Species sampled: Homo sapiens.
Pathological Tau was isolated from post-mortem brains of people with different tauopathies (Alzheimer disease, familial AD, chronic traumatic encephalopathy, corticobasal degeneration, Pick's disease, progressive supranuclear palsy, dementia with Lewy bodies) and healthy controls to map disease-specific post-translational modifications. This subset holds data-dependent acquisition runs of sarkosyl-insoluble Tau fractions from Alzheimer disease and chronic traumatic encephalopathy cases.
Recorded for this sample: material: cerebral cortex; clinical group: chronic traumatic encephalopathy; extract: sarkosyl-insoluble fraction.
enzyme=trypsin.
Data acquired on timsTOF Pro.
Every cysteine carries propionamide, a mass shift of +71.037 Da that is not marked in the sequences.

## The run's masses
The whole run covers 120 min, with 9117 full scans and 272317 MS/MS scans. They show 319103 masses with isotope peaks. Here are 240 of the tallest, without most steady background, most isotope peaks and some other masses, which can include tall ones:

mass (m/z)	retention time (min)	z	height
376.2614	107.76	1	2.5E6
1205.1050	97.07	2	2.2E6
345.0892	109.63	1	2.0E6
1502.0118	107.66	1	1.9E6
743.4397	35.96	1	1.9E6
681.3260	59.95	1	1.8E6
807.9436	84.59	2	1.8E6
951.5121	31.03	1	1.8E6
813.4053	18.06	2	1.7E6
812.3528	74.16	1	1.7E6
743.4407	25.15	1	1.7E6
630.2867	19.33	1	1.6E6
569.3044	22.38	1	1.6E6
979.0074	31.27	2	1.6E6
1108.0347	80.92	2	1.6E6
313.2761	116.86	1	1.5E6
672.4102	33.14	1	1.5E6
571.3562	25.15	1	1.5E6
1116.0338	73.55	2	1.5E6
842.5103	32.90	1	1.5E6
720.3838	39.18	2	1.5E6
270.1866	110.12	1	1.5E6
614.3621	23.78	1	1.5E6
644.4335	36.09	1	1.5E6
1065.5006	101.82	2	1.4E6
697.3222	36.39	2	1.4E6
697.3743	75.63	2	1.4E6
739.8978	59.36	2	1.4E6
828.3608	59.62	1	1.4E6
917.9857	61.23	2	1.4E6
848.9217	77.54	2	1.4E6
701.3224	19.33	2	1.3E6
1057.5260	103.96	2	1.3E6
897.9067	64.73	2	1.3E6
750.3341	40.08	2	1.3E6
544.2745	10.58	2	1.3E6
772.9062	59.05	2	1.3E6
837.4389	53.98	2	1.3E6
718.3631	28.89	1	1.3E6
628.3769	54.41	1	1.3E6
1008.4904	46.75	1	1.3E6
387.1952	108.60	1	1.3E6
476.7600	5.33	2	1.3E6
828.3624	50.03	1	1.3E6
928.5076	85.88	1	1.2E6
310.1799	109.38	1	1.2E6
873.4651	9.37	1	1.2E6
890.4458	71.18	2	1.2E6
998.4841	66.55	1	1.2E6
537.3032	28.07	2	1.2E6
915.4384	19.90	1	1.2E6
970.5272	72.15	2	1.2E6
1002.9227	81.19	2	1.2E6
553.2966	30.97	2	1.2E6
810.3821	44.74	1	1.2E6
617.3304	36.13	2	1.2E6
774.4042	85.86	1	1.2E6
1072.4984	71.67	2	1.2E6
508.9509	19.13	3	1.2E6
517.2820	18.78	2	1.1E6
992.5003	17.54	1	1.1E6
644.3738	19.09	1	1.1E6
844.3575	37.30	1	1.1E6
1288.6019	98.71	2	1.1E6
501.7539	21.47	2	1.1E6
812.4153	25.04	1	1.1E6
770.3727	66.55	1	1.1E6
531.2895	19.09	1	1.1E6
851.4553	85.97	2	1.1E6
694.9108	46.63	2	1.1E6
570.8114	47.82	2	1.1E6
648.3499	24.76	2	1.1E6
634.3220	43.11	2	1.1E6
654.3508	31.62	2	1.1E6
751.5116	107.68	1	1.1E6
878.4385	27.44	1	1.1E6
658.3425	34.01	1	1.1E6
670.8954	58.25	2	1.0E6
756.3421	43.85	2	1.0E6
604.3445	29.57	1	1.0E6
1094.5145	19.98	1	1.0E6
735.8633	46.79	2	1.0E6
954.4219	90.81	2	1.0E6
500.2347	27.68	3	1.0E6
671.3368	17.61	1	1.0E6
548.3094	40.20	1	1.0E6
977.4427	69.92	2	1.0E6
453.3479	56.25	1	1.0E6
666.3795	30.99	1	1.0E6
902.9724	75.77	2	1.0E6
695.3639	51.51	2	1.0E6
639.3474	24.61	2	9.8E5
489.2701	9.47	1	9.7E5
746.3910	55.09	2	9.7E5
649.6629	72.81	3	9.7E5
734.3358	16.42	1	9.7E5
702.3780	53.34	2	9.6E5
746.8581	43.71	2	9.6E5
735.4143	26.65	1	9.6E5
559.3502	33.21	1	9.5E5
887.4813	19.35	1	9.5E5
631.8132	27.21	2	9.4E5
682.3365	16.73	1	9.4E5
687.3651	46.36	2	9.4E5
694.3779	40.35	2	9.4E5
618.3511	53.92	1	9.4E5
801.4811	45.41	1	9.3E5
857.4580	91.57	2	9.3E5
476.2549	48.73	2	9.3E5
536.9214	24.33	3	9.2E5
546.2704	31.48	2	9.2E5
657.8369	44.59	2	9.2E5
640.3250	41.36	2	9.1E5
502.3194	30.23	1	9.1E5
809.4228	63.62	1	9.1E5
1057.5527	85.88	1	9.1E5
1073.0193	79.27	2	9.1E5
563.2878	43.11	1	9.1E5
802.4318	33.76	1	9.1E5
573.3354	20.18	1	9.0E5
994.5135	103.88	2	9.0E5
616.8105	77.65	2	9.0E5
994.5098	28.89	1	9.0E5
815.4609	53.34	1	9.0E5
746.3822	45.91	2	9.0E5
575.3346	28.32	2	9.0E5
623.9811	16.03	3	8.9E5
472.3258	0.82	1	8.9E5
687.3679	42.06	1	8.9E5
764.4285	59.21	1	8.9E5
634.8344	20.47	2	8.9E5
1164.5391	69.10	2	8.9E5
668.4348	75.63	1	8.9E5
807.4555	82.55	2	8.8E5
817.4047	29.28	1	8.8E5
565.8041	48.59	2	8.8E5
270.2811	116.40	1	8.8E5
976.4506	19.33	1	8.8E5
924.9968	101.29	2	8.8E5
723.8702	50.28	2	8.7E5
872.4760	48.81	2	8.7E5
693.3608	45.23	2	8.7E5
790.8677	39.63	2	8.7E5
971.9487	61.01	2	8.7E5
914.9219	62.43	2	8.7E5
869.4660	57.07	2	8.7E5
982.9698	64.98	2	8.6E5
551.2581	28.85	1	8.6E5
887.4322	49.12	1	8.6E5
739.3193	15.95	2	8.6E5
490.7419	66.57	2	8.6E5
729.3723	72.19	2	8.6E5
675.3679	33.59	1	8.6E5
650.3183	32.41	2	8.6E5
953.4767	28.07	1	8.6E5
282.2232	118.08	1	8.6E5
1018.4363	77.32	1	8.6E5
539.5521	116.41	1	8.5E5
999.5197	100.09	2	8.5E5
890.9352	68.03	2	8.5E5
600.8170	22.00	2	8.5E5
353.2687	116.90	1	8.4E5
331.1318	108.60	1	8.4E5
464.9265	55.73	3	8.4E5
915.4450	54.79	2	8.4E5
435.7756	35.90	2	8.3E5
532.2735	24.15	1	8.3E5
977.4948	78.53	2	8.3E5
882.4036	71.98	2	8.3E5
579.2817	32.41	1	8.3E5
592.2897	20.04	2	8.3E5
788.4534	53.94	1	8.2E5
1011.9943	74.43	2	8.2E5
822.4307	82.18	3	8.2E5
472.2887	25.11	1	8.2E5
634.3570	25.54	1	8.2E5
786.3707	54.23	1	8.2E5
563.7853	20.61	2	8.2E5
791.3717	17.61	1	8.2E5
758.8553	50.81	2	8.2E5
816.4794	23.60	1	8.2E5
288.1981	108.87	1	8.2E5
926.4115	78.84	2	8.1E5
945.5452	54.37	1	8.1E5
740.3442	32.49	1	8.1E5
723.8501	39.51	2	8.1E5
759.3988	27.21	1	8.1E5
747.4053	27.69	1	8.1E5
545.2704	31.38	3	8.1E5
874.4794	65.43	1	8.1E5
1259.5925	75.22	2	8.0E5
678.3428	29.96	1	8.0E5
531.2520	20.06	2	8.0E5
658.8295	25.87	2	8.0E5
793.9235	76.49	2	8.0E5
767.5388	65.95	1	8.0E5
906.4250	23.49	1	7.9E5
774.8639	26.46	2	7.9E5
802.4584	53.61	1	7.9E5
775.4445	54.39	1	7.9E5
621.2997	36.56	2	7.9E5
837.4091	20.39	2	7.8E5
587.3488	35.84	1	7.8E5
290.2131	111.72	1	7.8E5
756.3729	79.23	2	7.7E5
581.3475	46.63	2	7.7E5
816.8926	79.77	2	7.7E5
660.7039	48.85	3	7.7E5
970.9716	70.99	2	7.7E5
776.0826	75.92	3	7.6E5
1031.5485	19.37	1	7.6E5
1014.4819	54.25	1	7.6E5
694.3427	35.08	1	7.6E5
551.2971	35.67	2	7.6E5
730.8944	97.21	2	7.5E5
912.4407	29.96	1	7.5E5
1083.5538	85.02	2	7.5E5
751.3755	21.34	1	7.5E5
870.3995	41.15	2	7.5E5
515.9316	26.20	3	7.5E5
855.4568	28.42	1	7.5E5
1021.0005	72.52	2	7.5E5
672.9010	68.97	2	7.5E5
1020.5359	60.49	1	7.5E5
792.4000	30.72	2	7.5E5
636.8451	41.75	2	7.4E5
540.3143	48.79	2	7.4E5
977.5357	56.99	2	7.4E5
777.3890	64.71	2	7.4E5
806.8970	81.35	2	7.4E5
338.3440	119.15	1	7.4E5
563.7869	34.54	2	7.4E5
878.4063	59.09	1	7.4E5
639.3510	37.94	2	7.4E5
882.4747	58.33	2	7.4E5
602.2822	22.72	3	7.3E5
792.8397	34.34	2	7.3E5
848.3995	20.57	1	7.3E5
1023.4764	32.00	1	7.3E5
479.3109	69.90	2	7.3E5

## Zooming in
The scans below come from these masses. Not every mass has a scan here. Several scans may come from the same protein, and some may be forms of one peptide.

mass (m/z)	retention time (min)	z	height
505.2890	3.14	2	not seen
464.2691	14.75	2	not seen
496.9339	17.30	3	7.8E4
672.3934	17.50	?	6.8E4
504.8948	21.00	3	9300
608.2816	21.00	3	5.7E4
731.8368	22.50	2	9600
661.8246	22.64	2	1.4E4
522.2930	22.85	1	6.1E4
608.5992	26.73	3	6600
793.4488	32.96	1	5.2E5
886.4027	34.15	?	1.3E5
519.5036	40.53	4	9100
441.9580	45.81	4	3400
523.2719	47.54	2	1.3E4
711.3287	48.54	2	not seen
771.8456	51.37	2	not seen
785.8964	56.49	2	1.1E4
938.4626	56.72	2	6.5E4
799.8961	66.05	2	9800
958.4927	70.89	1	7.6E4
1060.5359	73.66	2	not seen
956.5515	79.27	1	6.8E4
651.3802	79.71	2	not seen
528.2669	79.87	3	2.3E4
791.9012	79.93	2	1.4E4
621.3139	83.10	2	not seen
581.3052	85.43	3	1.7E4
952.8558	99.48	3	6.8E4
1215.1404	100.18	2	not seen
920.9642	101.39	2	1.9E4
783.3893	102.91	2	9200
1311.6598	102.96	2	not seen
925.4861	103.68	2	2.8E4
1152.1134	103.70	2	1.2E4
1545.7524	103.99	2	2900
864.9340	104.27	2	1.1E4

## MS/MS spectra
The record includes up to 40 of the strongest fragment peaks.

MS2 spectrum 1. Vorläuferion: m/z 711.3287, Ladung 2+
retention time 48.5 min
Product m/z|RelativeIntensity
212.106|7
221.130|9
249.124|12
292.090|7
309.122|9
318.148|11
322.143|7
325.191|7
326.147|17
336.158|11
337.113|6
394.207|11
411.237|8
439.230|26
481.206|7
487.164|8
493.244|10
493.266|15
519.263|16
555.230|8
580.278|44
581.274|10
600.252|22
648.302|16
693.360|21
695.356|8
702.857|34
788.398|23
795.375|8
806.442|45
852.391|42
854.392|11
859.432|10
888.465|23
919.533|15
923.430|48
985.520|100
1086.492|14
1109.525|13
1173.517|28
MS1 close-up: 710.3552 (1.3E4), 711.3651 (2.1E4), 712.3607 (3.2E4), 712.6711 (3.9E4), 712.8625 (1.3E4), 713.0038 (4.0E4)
Assignment: TFSYAGFEM(+15.99)QPK
Certainty: 99%
Protein: T-complex protein 1 subunit eta (CCT7, Q99832)
Peak labels:
- y4+, 519.263
- y5+, 648.302
- y6+, 795.375
- y7+, 852.391
- y8+, 923.430
- y9+, 1086.492
- y10+, 1173.517
- b2+, 249.124
- b3+, 336.158
- y7-CH4SO+, 788.398
- y8-CH4SO+, 859.432
- y10-CH4SO+, 1109.525
- b3-H2O+, 318.148
- b4-H2O+, 481.206
- a2+, 221.130
- internal SYA, 322.143
Another precursor seems to contribute: QSCNILISTMNK, 2+, precursor 711.86. Ions: y4+ 493.244, y5+ 580.278, y6+ 693.360, y7+ 806.442, y8+ 919.533

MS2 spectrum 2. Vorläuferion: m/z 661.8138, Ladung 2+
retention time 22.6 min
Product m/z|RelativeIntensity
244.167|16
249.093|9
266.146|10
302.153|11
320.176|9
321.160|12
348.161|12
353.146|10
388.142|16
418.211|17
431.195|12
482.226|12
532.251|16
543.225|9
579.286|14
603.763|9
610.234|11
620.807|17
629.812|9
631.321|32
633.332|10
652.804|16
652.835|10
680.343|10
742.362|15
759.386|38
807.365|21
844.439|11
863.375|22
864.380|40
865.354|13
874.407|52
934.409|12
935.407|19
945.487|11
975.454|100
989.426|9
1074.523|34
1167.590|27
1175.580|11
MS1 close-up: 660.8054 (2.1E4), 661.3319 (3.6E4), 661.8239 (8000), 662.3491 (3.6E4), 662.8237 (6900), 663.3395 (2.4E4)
Assignment: M(+15.99)TVTDQVNCPK
Certainty: 99%
Protein: Apolipoprotein D (APOD, P05090)
Peak labels:
- y2+, 244.167
- y3+, 418.211
- y4+, 532.251
- y5+, 631.321
- y6+, 759.386
- y7+, 874.407
- y8+, 975.454
- y9+, 1074.523
- y10+, 1175.580
- b2+, 249.093
- b3+, 348.161
- y6-NH3+, 742.362
- y10-H2O++, 579.286
- b4-H2O+, 431.195
- prec-CH4SO++, 629.812
- prec-H2O++, 652.804

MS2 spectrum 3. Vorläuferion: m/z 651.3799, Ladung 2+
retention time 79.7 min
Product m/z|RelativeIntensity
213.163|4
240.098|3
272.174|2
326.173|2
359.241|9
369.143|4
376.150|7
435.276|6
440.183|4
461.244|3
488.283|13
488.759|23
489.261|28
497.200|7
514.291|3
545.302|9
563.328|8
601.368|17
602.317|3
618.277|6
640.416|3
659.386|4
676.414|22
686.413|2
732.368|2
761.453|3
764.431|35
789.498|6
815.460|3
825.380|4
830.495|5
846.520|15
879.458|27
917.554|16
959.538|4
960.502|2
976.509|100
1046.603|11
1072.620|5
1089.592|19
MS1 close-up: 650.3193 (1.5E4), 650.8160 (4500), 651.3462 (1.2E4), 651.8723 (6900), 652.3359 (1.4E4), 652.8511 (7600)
Assignment: VILPDYLEIAR
Certainty: 99%
Protein: Ubiquitin carboxyl-terminal hydrolase 5 (USP5, P45974)
Peak labels:
- y3+, 359.241
- y4+, 488.283
- y5+, 601.368
- y6+, 764.431
- y7+, 879.458
- y8+, 976.509
- y8++, 488.759
- y9+, 1089.592
- y9++, 545.302
- b2+, 213.163
- internal LPD, 326.173
- internal PDY, 376.150
- internal PDYLE, 618.277
- y8++ isotope, 489.261

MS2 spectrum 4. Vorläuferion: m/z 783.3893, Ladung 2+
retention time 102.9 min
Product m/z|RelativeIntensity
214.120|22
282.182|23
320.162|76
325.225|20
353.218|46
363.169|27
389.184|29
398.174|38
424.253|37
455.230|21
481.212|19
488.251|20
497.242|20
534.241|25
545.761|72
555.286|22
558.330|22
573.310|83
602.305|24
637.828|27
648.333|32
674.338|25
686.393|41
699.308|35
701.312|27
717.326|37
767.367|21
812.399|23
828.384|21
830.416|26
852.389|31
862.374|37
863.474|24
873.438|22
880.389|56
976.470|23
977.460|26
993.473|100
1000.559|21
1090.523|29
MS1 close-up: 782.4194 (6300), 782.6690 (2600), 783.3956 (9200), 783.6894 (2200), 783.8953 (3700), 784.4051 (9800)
Assignment: TAFYSFYLPIAAAM
Certainty: 90%
Protein: Farnesyl pyrophosphate synthase (FDPS, P14324)
Peak labels:
- y4+, 363.169
- y6+, 573.310
- y7+, 686.393
- b3+, 320.162
- b6+, 717.326
- b7+, 880.389
- b8+, 993.473
- b9+, 1090.523
- b6-H2O+, 699.308
- b7-H2O+, 862.374
- a7+, 852.389
- internal AAA, 214.120
- internal PIA, 282.182
- internal PIAA, 353.218
- internal FYS, 398.174
- internal PIAAA, 424.253

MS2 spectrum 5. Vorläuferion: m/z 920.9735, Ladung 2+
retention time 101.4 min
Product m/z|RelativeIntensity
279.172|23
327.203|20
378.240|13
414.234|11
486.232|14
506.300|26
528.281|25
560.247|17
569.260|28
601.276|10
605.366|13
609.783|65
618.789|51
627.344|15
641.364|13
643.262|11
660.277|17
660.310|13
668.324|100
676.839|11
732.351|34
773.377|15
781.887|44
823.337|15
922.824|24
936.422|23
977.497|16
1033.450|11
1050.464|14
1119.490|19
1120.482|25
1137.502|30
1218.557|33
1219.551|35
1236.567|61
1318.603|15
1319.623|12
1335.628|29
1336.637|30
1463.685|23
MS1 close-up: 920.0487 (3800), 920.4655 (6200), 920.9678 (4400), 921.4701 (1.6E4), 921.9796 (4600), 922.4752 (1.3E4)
Assignment: NLGNSCYLNSVVQVLF
Certainty: 99%
Protein: Ubiquitin carboxyl-terminal hydrolase 5 (USP5, P45974)
Peak labels:
- y2+, 279.172
- y3+, 378.240
- y4+, 506.300
- y5+, 605.366
- b5+, 486.232
- b6+, 660.277
- b7+, 823.337
- b8+, 936.422
- b9+, 1050.464
- b10+, 1137.502
- b11+, 1236.567
- b12+, 1335.628
- b13+, 1463.685
- b6-NH3+, 643.262
- b9-NH3+, 1033.450
- b10-H2O+, 1119.490
- b10-NH3+, 1120.482
- b11-H2O+, 1218.557
- b11-NH3+, 1219.551
- b12-NH3+, 1318.603
- internal VVQ, 327.203
- internal LNSV, 414.234
- b12+ isotope, 1336.637

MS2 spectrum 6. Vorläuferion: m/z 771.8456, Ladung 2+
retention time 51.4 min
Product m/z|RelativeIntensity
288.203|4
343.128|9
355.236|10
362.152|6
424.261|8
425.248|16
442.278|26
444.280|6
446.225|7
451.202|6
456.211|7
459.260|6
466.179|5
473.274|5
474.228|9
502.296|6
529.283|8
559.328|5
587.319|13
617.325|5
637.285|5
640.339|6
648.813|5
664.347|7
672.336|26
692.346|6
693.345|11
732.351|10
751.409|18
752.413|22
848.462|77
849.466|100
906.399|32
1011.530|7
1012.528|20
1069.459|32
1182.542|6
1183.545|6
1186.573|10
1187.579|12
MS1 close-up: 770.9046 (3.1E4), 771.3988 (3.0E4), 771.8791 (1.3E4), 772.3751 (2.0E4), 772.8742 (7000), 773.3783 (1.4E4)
Assignment: SDASLYCDDVDIR
Certainty: 99%
Protein: Ras-specific guanine nucleotide-releasing factor 1 (RASGRF1, Q13972)
Peak labels:
- y2+, 288.203
- y4+, 502.296
- y5+, 617.325
- y6+, 732.351
- y7+, 906.399
- y8+, 1069.459
- y9+, 1182.542
- b6+, 637.285
- b4-H2O+, 343.128
- b5-H2O+, 456.211
- internal LYC, 451.202
- y9+ isotope, 1183.545
Another precursor seems to contribute: LLQCYPPPDPAVR, 2+, precursor 770.41. Ions: b3+ 355.236, y4+ 442.278, b4+ 529.283, b5+ 692.346, y7+ 751.409, y8+ 848.462, y9+ 1011.530

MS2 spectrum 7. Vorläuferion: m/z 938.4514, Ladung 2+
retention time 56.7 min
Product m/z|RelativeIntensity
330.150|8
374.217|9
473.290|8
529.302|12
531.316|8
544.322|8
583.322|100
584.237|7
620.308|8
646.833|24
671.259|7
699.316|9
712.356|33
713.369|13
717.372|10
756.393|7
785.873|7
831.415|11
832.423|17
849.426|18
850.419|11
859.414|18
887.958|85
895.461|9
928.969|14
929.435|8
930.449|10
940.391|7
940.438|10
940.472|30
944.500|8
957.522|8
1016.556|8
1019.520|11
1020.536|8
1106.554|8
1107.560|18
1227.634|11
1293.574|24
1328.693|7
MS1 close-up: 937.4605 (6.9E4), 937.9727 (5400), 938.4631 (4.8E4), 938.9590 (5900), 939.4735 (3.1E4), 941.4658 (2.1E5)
Assignment: ASFYDSVSGLHEPPVDR
Certainty: 99%
Protein: Isoform 4 of Myosin-10 (MYH10, P35580-4) (or a close relative)
Peak labels:
- y5+, 583.322
- y6+, 712.356
- y7+, 849.426
- y9+, 1019.520
- y10+, 1106.554
- y12++, 646.833
- y14++, 785.873
- y15++, 859.414
- b5+, 584.237
- b6+, 671.259
- b12+, 1293.574
- y7-H2O+, 831.415
- y8-H2O+, 944.500
- y15-H2O++, 850.419
- prec-H2O++, 929.435

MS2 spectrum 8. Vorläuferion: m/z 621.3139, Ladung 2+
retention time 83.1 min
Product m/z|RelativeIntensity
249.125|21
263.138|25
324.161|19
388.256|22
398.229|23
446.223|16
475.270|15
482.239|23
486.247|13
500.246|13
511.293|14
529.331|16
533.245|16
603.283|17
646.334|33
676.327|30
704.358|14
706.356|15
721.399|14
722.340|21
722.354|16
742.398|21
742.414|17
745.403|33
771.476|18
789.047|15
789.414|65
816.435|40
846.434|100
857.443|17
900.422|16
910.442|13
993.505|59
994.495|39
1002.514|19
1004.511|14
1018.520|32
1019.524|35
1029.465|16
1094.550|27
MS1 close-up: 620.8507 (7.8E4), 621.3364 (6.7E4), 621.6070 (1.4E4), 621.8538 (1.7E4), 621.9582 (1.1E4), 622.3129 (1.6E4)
Assignment: FTFGLDW(+31.99)VPK
Certainty: 85%
Protein: Ubiquitin carboxyl-terminal hydrolase 5 (USP5, P45974) (or a close relative)
Peak labels:
- y5+, 676.327
- y6+, 789.414
- y7+, 846.434
- y8+, 993.505
- y9+, 1094.550
- b2+, 249.125

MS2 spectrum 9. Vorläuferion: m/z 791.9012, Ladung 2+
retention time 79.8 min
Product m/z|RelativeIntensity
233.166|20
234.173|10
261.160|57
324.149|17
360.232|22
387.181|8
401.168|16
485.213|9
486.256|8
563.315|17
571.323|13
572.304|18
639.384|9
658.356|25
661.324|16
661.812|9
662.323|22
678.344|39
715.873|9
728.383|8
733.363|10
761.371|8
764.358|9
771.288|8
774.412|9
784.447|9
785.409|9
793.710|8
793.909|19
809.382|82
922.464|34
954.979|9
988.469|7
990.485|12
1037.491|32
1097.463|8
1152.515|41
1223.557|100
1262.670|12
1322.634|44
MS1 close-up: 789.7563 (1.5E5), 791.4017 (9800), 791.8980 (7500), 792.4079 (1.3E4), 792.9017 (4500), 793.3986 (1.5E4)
Assignment: FLVADDIMDSSLTR
Certainty: 99%
Protein: Farnesyl pyrophosphate synthase (FDPS, P14324)
Peak labels:
- y5+, 563.315
- y6+, 678.344
- y7+, 809.382
- y8+, 922.464
- y9+, 1037.491
- y10+, 1152.515
- y11+, 1223.557
- y12+, 1322.634
- y12++, 661.812
- b2+, 261.160
- b3+, 360.232
- b6+, 661.324
- b7+, 774.412
- a2+, 233.166
- internal VADD, 401.168

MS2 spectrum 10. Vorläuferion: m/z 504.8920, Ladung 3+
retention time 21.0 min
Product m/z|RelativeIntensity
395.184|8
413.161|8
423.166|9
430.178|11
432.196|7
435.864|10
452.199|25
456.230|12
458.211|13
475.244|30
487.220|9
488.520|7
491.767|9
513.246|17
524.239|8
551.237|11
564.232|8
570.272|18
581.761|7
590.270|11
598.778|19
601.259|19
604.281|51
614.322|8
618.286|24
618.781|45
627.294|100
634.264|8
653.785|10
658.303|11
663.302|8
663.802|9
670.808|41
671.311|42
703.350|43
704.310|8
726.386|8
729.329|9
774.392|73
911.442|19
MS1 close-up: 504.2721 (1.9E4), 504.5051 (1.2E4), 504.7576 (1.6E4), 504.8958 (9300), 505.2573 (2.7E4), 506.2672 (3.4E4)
Assignment: DGSGGNNHAVEHYR
Certainty: 99%
Protein: Ubiquitin carboxyl-terminal hydrolase 5 (USP5, P45974)
Peak labels:
- y3+, 475.244
- y4+, 604.281
- y5+, 703.350
- y6+, 774.392
- y7+, 911.442
- y7++, 456.230
- y8++, 513.246
- y9++, 570.272
- y10++, 598.778
- y11++, 627.294
- y12++, 670.808
- y3-NH3+, 458.211
- y10-NH3++, 590.270
- y11-H2O++, 618.286
- y11-NH3++, 618.781
- y12++ isotope, 671.311

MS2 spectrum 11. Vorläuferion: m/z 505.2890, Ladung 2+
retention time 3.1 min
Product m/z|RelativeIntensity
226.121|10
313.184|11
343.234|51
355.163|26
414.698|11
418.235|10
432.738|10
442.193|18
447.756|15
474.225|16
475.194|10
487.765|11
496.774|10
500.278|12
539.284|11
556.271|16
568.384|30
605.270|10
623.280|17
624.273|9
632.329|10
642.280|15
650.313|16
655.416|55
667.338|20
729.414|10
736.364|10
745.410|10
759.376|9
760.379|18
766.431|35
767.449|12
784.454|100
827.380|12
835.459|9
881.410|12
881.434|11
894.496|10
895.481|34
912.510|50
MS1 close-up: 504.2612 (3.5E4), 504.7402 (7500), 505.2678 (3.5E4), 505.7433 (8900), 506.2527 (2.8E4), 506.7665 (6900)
Assignment: PQESPKPVK
Certainty: 99%
Protein: Isoform 4 of Myosin-10 (MYH10, P35580-4) (or a close relative)
Peak labels:
- y3+, 343.234
- y5+, 568.384
- y6+, 655.416
- y7+, 784.454
- y8+, 912.510
- b2+, 226.121
- b3+, 355.163
- b4+, 442.193
- b6+, 667.338
- y8-H2O+, 894.496
- y8-NH3+, 895.481
- y8-H2O++, 447.756
- b6-NH3+, 650.313
- prec-NH3++, 496.774

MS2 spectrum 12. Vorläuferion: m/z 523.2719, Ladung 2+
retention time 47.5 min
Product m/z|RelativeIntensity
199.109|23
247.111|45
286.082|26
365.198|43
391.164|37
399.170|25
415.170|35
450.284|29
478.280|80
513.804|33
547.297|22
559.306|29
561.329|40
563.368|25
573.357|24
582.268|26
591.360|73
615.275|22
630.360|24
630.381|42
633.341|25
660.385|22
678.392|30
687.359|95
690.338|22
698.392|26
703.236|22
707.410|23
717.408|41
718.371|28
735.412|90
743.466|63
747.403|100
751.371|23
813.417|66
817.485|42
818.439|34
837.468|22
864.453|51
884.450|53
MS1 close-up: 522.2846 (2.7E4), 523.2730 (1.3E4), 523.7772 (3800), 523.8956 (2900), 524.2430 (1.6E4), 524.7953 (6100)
Assignment: LGHGLLSGEY
Certainty: 99%
Protein: Ubiquitin carboxyl-terminal hydrolase 5 (USP5, P45974)
Peak labels:
- b4+, 365.198
- b5+, 478.280
- b6+, 591.360
- b7+, 678.392
- b8+, 735.412
- b9+, 864.453
- b6-H2O+, 573.357
- b7-H2O+, 660.385
- b8-H2O+, 717.408
- a5+, 450.284
- a6+, 563.368

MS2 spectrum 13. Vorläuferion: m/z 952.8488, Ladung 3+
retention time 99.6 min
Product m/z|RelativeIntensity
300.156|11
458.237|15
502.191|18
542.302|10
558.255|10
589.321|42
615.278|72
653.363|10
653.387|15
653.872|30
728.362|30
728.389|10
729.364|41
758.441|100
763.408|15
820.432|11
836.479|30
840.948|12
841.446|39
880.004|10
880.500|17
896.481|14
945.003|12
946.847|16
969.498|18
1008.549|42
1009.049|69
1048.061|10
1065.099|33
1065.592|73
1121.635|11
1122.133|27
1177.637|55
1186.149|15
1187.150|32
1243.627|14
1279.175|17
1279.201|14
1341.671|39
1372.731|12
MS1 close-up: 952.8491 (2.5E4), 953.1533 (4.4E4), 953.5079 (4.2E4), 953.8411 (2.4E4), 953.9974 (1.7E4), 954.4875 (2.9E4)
Assignment: IGEWELIQESGVPLKPLFGPGYTGIR
Certainty: 99%
Protein: Ubiquitin carboxyl-terminal hydrolase 5 (USP5, P45974)
Peak labels:
- y7+, 763.408
- y8+, 820.432
- y11+, 1177.637
- y11++, 589.321
- y12++, 653.363
- y14++, 758.441
- y16++, 836.479
- y17++, 880.004
- y19++, 1008.549
- y20++, 1065.099
- y21++, 1121.635
- y22++, 1186.149
- y23++, 1279.201
- b3+, 300.156
- b5+, 615.278
- b6+, 728.362
- b7+, 841.446
- b8+, 969.498
- b12+, 1341.671
- prec-H2O+++, 946.847
- internal GEWE, 502.191
- internal WELI, 542.302
- internal EWEL, 558.255
- y17++ isotope, 880.500
- y19++ isotope, 1009.049
- y20++ isotope, 1065.592
- y21++ isotope, 1122.133

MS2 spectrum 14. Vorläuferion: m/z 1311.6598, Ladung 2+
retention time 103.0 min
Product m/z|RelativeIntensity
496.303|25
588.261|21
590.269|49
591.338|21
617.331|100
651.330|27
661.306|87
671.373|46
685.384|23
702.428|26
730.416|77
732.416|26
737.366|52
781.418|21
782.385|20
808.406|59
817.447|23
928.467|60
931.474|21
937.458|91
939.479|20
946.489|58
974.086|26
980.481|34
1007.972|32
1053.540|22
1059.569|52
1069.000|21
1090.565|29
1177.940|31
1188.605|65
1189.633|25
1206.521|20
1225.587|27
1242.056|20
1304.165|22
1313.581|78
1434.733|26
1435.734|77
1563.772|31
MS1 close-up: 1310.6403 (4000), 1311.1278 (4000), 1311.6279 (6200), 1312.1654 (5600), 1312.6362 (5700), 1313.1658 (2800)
Assignment: IFEQVLSELEPLCLAEQDFISK
Certainty: 90%
Protein: Exocyst complex component 1 (EXOC1, Q9NV70)
Peak labels:
- y8+, 937.458
- y12+, 1434.733
- y13+, 1563.772
- y13++, 782.385
- b5+, 617.331
- b6+, 730.416
- b7+, 817.447
- b8+, 946.489
- b9+, 1059.569
- b10+, 1188.605
- b8-H2O+, 928.467

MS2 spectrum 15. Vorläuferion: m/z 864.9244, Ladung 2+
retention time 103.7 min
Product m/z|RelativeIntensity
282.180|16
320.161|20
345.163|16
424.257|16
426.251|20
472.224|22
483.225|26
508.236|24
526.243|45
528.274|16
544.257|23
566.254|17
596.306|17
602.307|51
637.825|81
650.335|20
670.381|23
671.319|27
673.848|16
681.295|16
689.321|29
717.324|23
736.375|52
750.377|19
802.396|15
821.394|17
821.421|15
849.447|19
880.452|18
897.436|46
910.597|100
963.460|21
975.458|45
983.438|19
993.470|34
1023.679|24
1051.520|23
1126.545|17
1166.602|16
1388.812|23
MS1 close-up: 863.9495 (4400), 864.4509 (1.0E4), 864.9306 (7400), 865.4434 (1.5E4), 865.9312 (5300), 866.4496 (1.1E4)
Against scan 4, this peptide measures about 163.07 Da heavier. Recurring here: scan 4's b3+, b6+ and b8+. Moved by the same mass: scan 4's y6+ to 736.375 (y7+ here), y7+ to 849.447 (y8+ here).
Assignment: TAFYSFYLPIAAAMY
Certainty: 90%
Protein: Farnesyl pyrophosphate synthase (FDPS, P14324)
Peak labels:
- y7+, 736.375
- y8+, 849.447
- b3+, 320.161
- b4+, 483.225
- b6+, 717.324
- b8+, 993.470
- b8-H2O+, 975.458
- internal PIA, 282.180
- internal PIAAA, 424.257

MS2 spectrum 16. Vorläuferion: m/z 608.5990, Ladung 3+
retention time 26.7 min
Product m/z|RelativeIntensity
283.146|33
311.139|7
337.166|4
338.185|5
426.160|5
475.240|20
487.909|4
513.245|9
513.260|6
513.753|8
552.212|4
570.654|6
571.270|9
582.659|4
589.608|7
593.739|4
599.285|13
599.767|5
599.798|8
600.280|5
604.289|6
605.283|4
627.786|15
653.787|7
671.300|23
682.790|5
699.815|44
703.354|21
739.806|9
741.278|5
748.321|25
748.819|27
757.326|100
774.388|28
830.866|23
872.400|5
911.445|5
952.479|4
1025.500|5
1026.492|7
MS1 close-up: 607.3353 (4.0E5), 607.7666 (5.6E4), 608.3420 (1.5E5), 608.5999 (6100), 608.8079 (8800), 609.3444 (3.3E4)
Relative to scan 10, the neutral mass is about 311.12 Da heavier. The peaks in common include scan 10's y3+, y4+, y5+, y6+, y7+ and y8++.
Assignment: YFDGSGGN(+0.98)NHAVEHYR
Certainty: 85%
Other contenders: YFDGSGGNN(+0.98)HAVEHYR - 10%
Same sequence; the site is what is uncertain.
Protein: Ubiquitin carboxyl-terminal hydrolase 5 (USP5, P45974)
Peak labels (first sequence):
- y2+, 338.185
- y3+, 475.240
- y4+, 604.289
- y5+, 703.354
- y6+, 774.388
- y7+, 911.445
- y8+, 1025.500
- y8++, 513.245
- y10++, 599.285
- y11++, 627.786
- y12++, 671.300
- y13++, 699.815
- y14++, 757.326
- y15++, 830.866
- b2+, 311.139
- b3+, 426.160
- y14-H2O++, 748.321
- y14-NH3++, 748.819
- b5-H2O+, 552.212
- a2+, 283.146

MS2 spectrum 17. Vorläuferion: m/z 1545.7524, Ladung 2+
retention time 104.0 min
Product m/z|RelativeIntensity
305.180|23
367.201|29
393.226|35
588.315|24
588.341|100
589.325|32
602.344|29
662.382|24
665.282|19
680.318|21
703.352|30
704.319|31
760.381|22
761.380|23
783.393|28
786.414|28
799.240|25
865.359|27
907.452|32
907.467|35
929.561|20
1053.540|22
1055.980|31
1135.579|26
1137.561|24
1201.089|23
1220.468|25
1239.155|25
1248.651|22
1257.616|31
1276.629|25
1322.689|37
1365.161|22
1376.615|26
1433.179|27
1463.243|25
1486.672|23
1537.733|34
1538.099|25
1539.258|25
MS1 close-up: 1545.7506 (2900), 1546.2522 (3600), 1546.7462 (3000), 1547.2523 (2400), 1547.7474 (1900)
Assignment: ILLEMGEFFQIQDDYLDLFGDPSVTGK
Certainty: 90%
Protein: Farnesyl pyrophosphate synthase (FDPS, P14324)
Peak labels:
- y3+, 305.180
- y6+, 588.341
- y7+, 703.352
- y8+, 760.381
- y9+, 907.452
- y11+, 1135.579
- y12+, 1248.651
- b7+, 786.414

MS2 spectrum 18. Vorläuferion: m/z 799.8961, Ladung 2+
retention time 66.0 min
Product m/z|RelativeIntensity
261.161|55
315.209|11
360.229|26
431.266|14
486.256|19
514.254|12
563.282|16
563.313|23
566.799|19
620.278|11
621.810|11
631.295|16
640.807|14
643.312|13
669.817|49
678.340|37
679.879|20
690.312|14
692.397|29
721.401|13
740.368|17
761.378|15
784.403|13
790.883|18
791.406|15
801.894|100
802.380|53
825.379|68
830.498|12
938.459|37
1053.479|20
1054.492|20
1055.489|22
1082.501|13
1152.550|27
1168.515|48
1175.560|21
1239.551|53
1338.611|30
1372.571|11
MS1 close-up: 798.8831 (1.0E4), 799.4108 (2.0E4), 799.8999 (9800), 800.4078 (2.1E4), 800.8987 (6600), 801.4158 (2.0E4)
Relative to scan 9, this peptide measures about 15.99 Da heavier. Recurring here: scan 9's b2+, b3+, y5+ and y6+. Moved by the same mass: that scan's y7+ to 825.379, y8+ to 938.459, y9+ to 1053.479, y10+ to 1168.515, y11+ to 1239.551.
Assignment: FLVADDIM(+15.99)DSSLTR
Certainty: 99%
Protein: Farnesyl pyrophosphate synthase (FDPS, P14324)
Peak labels:
- y5+, 563.313
- y6+, 678.340
- y7+, 825.379
- y8+, 938.459
- y9+, 1053.479
- y10+, 1168.515
- y11+, 1239.551
- y11++, 620.278
- y12+, 1338.611
- y12++, 669.817
- b2+, 261.161
- b3+, 360.229
- b4+, 431.266
- y7-CH4SO+, 761.378
- y11-CH4SO+, 1175.560
- b6-H2O+, 643.312
- prec-H2O++, 790.883
- y9+ isotope, 1054.492
- y9+ 2nd isotope, 1055.489

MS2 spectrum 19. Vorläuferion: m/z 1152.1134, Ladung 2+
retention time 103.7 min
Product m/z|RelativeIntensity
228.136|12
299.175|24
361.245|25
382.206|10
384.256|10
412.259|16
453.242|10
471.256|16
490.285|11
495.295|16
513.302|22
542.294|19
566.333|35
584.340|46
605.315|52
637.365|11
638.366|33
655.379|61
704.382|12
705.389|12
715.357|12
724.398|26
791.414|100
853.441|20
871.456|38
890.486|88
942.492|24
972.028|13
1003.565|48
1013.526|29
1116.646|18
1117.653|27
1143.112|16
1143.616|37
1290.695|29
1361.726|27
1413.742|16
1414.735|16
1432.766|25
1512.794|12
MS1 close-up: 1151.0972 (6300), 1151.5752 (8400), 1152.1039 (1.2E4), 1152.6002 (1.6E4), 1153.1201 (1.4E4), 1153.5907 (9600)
Assignment: INALTAASEAACLIVSVDETIK
Certainty: 99%
Protein: T-complex protein 1 subunit eta (CCT7, Q99832)
Peak labels:
- y3+, 361.245
- y4+, 490.285
- y5+, 605.315
- y6+, 704.382
- y7+, 791.414
- y8+, 890.486
- y9+, 1003.565
- y10+, 1116.646
- y11+, 1290.695
- y12+, 1361.726
- y13+, 1432.766
- b2+, 228.136
- b3+, 299.175
- b4+, 412.259
- b5+, 513.302
- b6+, 584.340
- b7+, 655.379
- b9+, 871.456
- b10+, 942.492
- b11+, 1013.526
- b14+, 1413.742
- b15+, 1512.794
- y13-H2O+, 1414.735
- b5-H2O+, 495.295
- b6-H2O+, 566.333
- b7-H2O+, 637.365
- b8-H2O+, 724.398
- b9-H2O+, 853.441
- prec-H2O++, 1143.112
- prec-NH3++, 1143.616

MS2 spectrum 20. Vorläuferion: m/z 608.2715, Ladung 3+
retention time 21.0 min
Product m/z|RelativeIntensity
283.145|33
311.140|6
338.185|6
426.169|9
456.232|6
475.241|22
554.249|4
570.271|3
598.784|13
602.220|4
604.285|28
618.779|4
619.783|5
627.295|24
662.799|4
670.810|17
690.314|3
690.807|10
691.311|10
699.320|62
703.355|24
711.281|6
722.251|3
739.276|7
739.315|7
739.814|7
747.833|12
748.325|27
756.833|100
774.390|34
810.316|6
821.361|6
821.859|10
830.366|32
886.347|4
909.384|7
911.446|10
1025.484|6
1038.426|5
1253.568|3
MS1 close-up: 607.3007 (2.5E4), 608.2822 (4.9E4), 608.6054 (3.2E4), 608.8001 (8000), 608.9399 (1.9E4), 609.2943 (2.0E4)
Against scan 16, the neutral mass is about 0.98 Da lighter. Recurring here: scan 16's b3+, y2+, y3+, y4+, y5+, y6+, y7+ and y8+. Moved by the same mass, divided by the ion's charge: that scan's y10++ to 598.784, y11++ to 627.295, y12++ to 670.810, y13++ to 699.320, y14++ to 756.833.
Assignment: YFDGSGGNNHAVEHYR
Certainty: 99%
Protein: Ubiquitin carboxyl-terminal hydrolase 5 (USP5, P45974)
Peak labels:
- y2+, 338.185
- y3+, 475.241
- y4+, 604.285
- y5+, 703.355
- y6+, 774.390
- y7+, 911.446
- y7++, 456.232
- y8+, 1025.484
- y9++, 570.271
- y10++, 598.784
- y11+, 1253.568
- y11++, 627.295
- y12++, 670.810
- y13++, 699.320
- y14++, 756.833
- y15++, 830.366
- b2+, 311.140
- b3+, 426.169
- y11-NH3++, 618.779
- y13-H2O++, 690.314
- y13-NH3++, 690.807
- y14-H2O++, 747.833
- y14-NH3++, 748.325
- y15-H2O++, 821.361
- y15-NH3++, 821.859
- a2+, 283.145
- y13-NH3++ isotope, 691.311

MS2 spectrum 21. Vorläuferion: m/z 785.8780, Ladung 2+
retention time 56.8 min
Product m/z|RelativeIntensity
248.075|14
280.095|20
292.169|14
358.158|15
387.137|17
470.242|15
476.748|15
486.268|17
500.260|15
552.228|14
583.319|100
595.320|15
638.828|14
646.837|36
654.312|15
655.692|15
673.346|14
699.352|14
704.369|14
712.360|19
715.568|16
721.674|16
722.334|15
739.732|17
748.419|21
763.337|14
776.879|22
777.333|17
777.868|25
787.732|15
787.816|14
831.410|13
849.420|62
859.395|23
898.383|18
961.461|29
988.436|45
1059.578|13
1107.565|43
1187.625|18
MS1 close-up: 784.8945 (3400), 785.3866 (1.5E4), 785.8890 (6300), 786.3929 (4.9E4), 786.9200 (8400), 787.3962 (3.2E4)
Against scan 7, this peptide measures about 305.15 Da lighter. The peaks in common include scan 7's y5+, y6+, y7+ and y12++. Moved by the same mass: that scan's b12+ to 988.436 (b9+ here).
Assignment: YDSVSGLHEPPVDR
Certainty: 90%
Protein: Isoform 4 of Myosin-10 (MYH10, P35580-4) (or a close relative)
Peak labels:
- y4+, 486.268
- y5+, 583.319
- y6+, 712.360
- y7+, 849.420
- y12++, 646.837
- b5+, 552.228
- b7+, 722.334
- b8+, 859.395
- b9+, 988.436
- y7-H2O+, 831.410
- y11-H2O+, 1187.625
- prec-H2O++, 776.879

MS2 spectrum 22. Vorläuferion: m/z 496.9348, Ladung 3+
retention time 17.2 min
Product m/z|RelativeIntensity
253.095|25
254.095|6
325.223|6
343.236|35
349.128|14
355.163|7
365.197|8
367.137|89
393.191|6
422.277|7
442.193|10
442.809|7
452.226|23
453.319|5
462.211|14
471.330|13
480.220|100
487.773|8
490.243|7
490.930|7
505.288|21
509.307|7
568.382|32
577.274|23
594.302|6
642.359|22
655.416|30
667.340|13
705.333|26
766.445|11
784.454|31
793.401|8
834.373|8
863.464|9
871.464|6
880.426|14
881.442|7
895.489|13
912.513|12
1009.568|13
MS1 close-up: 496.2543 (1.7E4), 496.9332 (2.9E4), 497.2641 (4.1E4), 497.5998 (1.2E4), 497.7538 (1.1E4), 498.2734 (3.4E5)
Relative to scan 11, this peptide measures about 479.22 Da heavier. Recurring here: scan 11's y3+, y5+, y6+, y7+ and y8+. Moved by the same mass: that scan's b2+ to 705.333 (b6+ here), b3+ to 834.373 (b7+ here).
Assignment: DHNIPQESPKPVK
Certainty: 99%
Protein: Isoform 4 of Myosin-10 (MYH10, P35580-4) (or a close relative)
Peak labels:
- y3+, 343.236
- y4+, 471.330
- y5+, 568.382
- y6+, 655.416
- y7+, 784.454
- y8+, 912.513
- y9+, 1009.568
- y9++, 505.288
- b2+, 253.095
- b3+, 367.137
- b4+, 480.220
- b5+, 577.274
- b6+, 705.333
- b7+, 834.373
- y3-H2O+, 325.223
- y4-H2O+, 453.319
- y7-H2O+, 766.445
- y8-NH3+, 895.489
- b3-H2O+, 349.128
- b4-H2O+, 462.211
- a4+, 452.226
- prec-H2O+++, 490.930
- internal PQE, 355.163
- internal HNI, 365.197
- internal PKPV, 422.277
- internal PQES, 442.193
- internal PQESPK, 667.340

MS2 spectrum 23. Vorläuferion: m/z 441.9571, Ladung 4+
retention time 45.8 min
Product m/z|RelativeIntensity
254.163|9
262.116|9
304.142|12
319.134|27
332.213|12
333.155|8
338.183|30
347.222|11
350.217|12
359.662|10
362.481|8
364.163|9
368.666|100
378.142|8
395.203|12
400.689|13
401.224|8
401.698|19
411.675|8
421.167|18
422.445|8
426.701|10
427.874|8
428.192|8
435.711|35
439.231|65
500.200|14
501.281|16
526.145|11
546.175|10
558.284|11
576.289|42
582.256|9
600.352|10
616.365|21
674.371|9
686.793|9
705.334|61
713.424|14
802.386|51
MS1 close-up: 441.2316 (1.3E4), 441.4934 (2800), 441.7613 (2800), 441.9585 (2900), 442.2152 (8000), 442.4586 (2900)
Assignment: none found

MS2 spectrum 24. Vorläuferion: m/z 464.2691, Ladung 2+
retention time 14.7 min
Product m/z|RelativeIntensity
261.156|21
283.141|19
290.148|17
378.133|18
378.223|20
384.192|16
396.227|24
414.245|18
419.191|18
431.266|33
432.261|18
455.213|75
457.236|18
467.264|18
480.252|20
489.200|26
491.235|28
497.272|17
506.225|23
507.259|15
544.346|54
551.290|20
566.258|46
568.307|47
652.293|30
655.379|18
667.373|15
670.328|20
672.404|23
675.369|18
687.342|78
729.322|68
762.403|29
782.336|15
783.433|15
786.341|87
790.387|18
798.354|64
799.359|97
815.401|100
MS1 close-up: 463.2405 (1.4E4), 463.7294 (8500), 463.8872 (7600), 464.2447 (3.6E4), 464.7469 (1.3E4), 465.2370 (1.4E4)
Assignment: TAT(-18.01)QLAVNK
Certainty: 65%
Other contenders: T(-18.01)ATQLAVNK - 20%
Same sequence; the site is what is uncertain.
Protein: T-complex protein 1 subunit eta (CCT7, Q99832)
Peak labels (first sequence):
- y2+, 261.156
- y4+, 431.266
- y5+, 544.346
- y6+, 672.404
- y7++, 378.223
- b4+, 384.192
- b5+, 497.272
- b6+, 568.307
- b7+, 667.373
- y6-NH3+, 655.379
- b5-NH3+, 480.252
- b6-NH3+, 551.290
- internal AT(-18.01)Q, 283.141
- internal AT(-18.01)QL, 396.227

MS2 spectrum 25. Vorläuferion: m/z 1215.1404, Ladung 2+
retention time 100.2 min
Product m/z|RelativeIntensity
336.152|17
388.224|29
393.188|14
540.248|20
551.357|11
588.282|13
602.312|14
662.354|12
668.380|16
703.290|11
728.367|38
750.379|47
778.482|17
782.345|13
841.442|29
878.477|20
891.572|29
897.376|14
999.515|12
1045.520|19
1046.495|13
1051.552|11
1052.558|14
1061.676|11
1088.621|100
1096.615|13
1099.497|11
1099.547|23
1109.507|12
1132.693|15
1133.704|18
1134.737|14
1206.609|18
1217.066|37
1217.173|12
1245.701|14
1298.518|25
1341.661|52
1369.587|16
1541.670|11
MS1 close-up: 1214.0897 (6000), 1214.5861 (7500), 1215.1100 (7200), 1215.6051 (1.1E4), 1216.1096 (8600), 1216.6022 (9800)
Against scan 13, the neutral mass is about 427.26 Da lighter. Shared peaks include that scan's b6+, b7+ and b12+. Shifted by that mass: that scan's y7+ to 336.152 (y3+ here), y11+ to 750.379 (y7+ here).
Assignment: IGEWELIQESGVPLKPLFGPGY
Certainty: 90%
Protein: Ubiquitin carboxyl-terminal hydrolase 5 (USP5, P45974)
Peak labels:
- y3+, 336.152
- y5+, 540.248
- y7+, 750.379
- y8+, 878.477
- y10+, 1088.621
- b6+, 728.367
- b7+, 841.442
- b12+, 1341.661
- prec-NH3++, 1206.609

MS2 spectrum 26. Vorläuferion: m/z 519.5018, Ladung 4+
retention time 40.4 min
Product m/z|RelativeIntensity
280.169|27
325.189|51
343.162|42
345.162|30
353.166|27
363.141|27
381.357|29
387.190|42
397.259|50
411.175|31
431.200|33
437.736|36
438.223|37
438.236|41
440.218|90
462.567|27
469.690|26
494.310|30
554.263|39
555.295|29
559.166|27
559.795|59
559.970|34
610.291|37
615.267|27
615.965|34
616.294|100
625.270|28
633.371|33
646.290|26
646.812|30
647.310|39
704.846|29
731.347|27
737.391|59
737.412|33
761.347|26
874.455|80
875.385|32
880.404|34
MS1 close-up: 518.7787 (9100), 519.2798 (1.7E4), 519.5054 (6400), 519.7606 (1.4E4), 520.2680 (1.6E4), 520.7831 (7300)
Assignment: TQPNLDNCPFHDQPHLK
Certainty: 99%
Protein: Cystatin-C (CST3, P01034)
Peak labels:
- y3+, 397.259
- y4+, 494.310
- y6+, 737.391
- y7+, 874.455
- y7++, 437.736
- y9++, 559.795
- y10++, 646.812
- y12++, 761.347
- y15+++, 615.965
- internal PNL, 325.189
- internal NLD, 343.162
- internal PNLD, 440.218
- internal PNLDN, 554.263
- y10++ isotope, 647.310

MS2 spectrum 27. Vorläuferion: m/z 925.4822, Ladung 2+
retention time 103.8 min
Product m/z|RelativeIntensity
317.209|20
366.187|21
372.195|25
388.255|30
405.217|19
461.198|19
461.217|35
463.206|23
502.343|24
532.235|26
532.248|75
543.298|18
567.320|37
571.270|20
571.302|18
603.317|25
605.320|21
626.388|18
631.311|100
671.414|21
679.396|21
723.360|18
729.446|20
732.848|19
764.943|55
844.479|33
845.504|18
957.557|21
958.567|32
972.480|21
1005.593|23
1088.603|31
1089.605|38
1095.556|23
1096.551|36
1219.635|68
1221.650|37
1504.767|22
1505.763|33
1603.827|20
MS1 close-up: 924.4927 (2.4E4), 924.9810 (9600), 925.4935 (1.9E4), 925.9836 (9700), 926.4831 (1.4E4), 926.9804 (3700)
Assignment: M(+15.99)VVDAVMMLDDLLQLK
Certainty: 99%
Protein: T-complex protein 1 subunit eta (CCT7, Q99832)
Peak labels:
- y3+, 388.255
- y6+, 729.446
- y7+, 844.479
- y8+, 957.557
- y9+, 1088.603
- y10+, 1219.635
- y13+, 1504.767
- y14+, 1603.827
- b4+, 461.198
- b5+, 532.248
- b6+, 631.311
- a6+, 603.317
- y9+ isotope, 1089.605
- y13+ isotope, 1505.763

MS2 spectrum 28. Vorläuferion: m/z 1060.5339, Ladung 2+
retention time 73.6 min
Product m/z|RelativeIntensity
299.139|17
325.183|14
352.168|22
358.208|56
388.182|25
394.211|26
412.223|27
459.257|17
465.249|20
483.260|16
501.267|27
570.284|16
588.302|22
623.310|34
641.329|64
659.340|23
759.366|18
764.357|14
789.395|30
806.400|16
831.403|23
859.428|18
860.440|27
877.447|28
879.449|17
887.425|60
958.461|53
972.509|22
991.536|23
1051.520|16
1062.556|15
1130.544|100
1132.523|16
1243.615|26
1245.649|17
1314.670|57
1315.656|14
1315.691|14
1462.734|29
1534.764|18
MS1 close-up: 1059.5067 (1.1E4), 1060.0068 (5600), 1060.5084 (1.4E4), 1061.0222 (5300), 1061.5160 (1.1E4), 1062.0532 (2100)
Assignment: SALSAASAFAIATAGANEGTPNK
Certainty: 99%
Protein: Ras-specific guanine nucleotide-releasing factor 1 (RASGRF1, Q13972)
Peak labels:
- y3+, 358.208
- y4+, 459.257
- y7+, 759.366
- y9+, 887.425
- y10+, 958.461
- y12+, 1130.544
- y13+, 1243.615
- y14+, 1314.670
- b6+, 501.267
- b7+, 588.302
- b8+, 659.340
- b9+, 806.400
- b10+, 877.447
- b5-H2O+, 412.223
- b6-H2O+, 483.260
- b7-H2O+, 570.284
- b8-H2O+, 641.329
- b10-H2O+, 859.428
- b11-H2O+, 972.509
- prec-H2O++, 1051.520

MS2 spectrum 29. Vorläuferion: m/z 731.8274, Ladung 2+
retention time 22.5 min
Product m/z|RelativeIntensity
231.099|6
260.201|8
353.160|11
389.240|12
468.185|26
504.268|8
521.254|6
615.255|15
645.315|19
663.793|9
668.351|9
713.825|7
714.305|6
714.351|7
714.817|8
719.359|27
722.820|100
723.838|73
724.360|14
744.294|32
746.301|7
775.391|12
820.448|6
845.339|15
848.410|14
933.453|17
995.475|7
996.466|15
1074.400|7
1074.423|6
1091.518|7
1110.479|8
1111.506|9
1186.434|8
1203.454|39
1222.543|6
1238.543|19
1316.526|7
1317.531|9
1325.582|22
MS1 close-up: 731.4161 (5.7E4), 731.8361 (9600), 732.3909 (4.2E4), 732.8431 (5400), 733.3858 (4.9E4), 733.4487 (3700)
Assignment: HSQDFETNDELK
Certainty: 99%
Protein: Ras-specific guanine nucleotide-releasing factor 1 (RASGRF1, Q13972)
Peak labels:
- y2+, 260.201
- y3+, 389.240
- y4+, 504.268
- y6+, 719.359
- y7+, 848.410
- y8+, 995.475
- y9+, 1110.479
- y10+, 1238.543
- y11+, 1325.582
- b3+, 353.160
- b4+, 468.185
- b5+, 615.255
- b6+, 744.294
- b7+, 845.339
- b9+, 1074.423
- b10+, 1203.454
- b11+, 1316.526
- b10-NH3+, 1186.434
- prec-H2O++, 722.820
- internal ET, 231.099
- b11+ isotope, 1317.531

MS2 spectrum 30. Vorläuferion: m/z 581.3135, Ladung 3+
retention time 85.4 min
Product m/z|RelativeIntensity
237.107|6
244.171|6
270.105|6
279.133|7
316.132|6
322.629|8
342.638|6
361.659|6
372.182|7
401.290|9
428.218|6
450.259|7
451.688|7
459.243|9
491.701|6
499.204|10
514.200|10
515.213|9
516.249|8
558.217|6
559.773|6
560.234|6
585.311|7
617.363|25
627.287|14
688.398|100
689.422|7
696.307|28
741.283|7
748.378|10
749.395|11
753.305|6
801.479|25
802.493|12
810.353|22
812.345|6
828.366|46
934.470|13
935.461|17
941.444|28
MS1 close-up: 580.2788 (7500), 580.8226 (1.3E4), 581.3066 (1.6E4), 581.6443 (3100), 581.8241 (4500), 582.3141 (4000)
Assignment: HFNDISNLIASEIIR
Certainty: 99%
Protein: Ras-specific guanine nucleotide-releasing factor 1 (RASGRF1, Q13972)
Peak labels:
- y3+, 401.290
- y5+, 617.363
- y6+, 688.398
- y7+, 801.479
- b4+, 514.200
- b5+, 627.287
- b7+, 828.366
- b8+, 941.444
- b6-H2O+, 696.307
- b7-H2O+, 810.353

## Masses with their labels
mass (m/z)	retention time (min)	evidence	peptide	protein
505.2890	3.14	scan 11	PQESPKPVK	MYH10 (or a close relative)
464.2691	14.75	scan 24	TAT(-18.01)QLAVNK (site uncertain)	CCT7
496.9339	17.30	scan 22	DHNIPQESPKPVK	MYH10 (or a close relative)
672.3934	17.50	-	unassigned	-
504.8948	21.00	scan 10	DGSGGNNHAVEHYR	USP5
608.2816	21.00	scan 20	YFDGSGGNNHAVEHYR	USP5
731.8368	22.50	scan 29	HSQDFETNDELK	RASGRF1
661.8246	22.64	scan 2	M(+15.99)TVTDQVNCPK	APOD
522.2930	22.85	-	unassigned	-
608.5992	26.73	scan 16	YFDGSGGN(+0.98)NHAVEHYR (site uncertain)	USP5
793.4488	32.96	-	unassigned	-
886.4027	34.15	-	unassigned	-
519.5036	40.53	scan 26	TQPNLDNCPFHDQPHLK	CST3
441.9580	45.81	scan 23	unassigned	-
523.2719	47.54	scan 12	LGHGLLSGEY	USP5
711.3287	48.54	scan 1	TFSYAGFEM(+15.99)QPK	CCT7
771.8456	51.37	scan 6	SDASLYCDDVDIR	RASGRF1
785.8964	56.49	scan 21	YDSVSGLHEPPVDR	MYH10 (or a close relative)
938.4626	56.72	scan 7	ASFYDSVSGLHEPPVDR	MYH10 (or a close relative)
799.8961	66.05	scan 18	FLVADDIM(+15.99)DSSLTR	FDPS
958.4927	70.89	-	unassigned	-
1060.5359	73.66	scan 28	SALSAASAFAIATAGANEGTPNK	RASGRF1
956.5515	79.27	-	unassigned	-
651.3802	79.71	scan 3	VILPDYLEIAR	USP5
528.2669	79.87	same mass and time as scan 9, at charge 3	FLVADDIMDSSLTR	FDPS
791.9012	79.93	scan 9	FLVADDIMDSSLTR	FDPS
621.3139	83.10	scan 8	FTFGLDW(+31.99)VPK	USP5 (or a close relative)
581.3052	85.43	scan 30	HFNDISNLIASEIIR	RASGRF1
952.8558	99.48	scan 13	IGEWELIQESGVPLKPLFGPGYTGIR	USP5
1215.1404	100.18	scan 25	IGEWELIQESGVPLKPLFGPGY	USP5
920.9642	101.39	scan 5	NLGNSCYLNSVVQVLF	USP5
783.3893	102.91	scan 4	TAFYSFYLPIAAAM	FDPS
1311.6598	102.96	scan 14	IFEQVLSELEPLCLAEQDFISK	EXOC1
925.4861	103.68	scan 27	M(+15.99)VVDAVMMLDDLLQLK	CCT7
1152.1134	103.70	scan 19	INALTAASEAACLIVSVDETIK	CCT7
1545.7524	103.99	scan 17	ILLEMGEFFQIQDDYLDLFGDPSVTGK	FDPS
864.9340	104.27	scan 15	TAFYSFYLPIAAAMY	FDPS

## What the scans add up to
- Scans 1, 19, 24 and 27: 4 peptides of T-complex protein 1 subunit eta (CCT7, Q99832). These scans cover residues 127-135, 178-193, 219-230 and 500-521 of its 543 residues.
- Scans 3, 5, 8, 10, 12, 13, 16, 20 and 25: 8 peptides of Ubiquitin carboxyl-terminal hydrolase 5 (USP5, P45974). These scans cover residues 123-133, 223-238, 304-345, 380-389 and 576-585 of its 858 residues. 1 of the peptides could also come from a close relative.
- Scans 4, 9, 15, 17 and 18: 4 peptides of Farnesyl pyrophosphate synthase (FDPS, P14324). These scans cover residues 165-178, 267-281 and 297-323 of its 419 residues.
- Scans 6, 28, 29 and 30: 4 peptides of Ras-specific guanine nucleotide-releasing factor 1 (RASGRF1, Q13972). These scans cover residues 623-635, 898-920, 965-976 and 1085-1099 of its 1273 residues.
- Scans 7, 11, 21 and 22: 4 peptides of Isoform 4 of Myosin-10 (MYH10, P35580-4). These scans cover residues 207-219 and 639-655 of its 2007 residues. Each could also come from a close relative.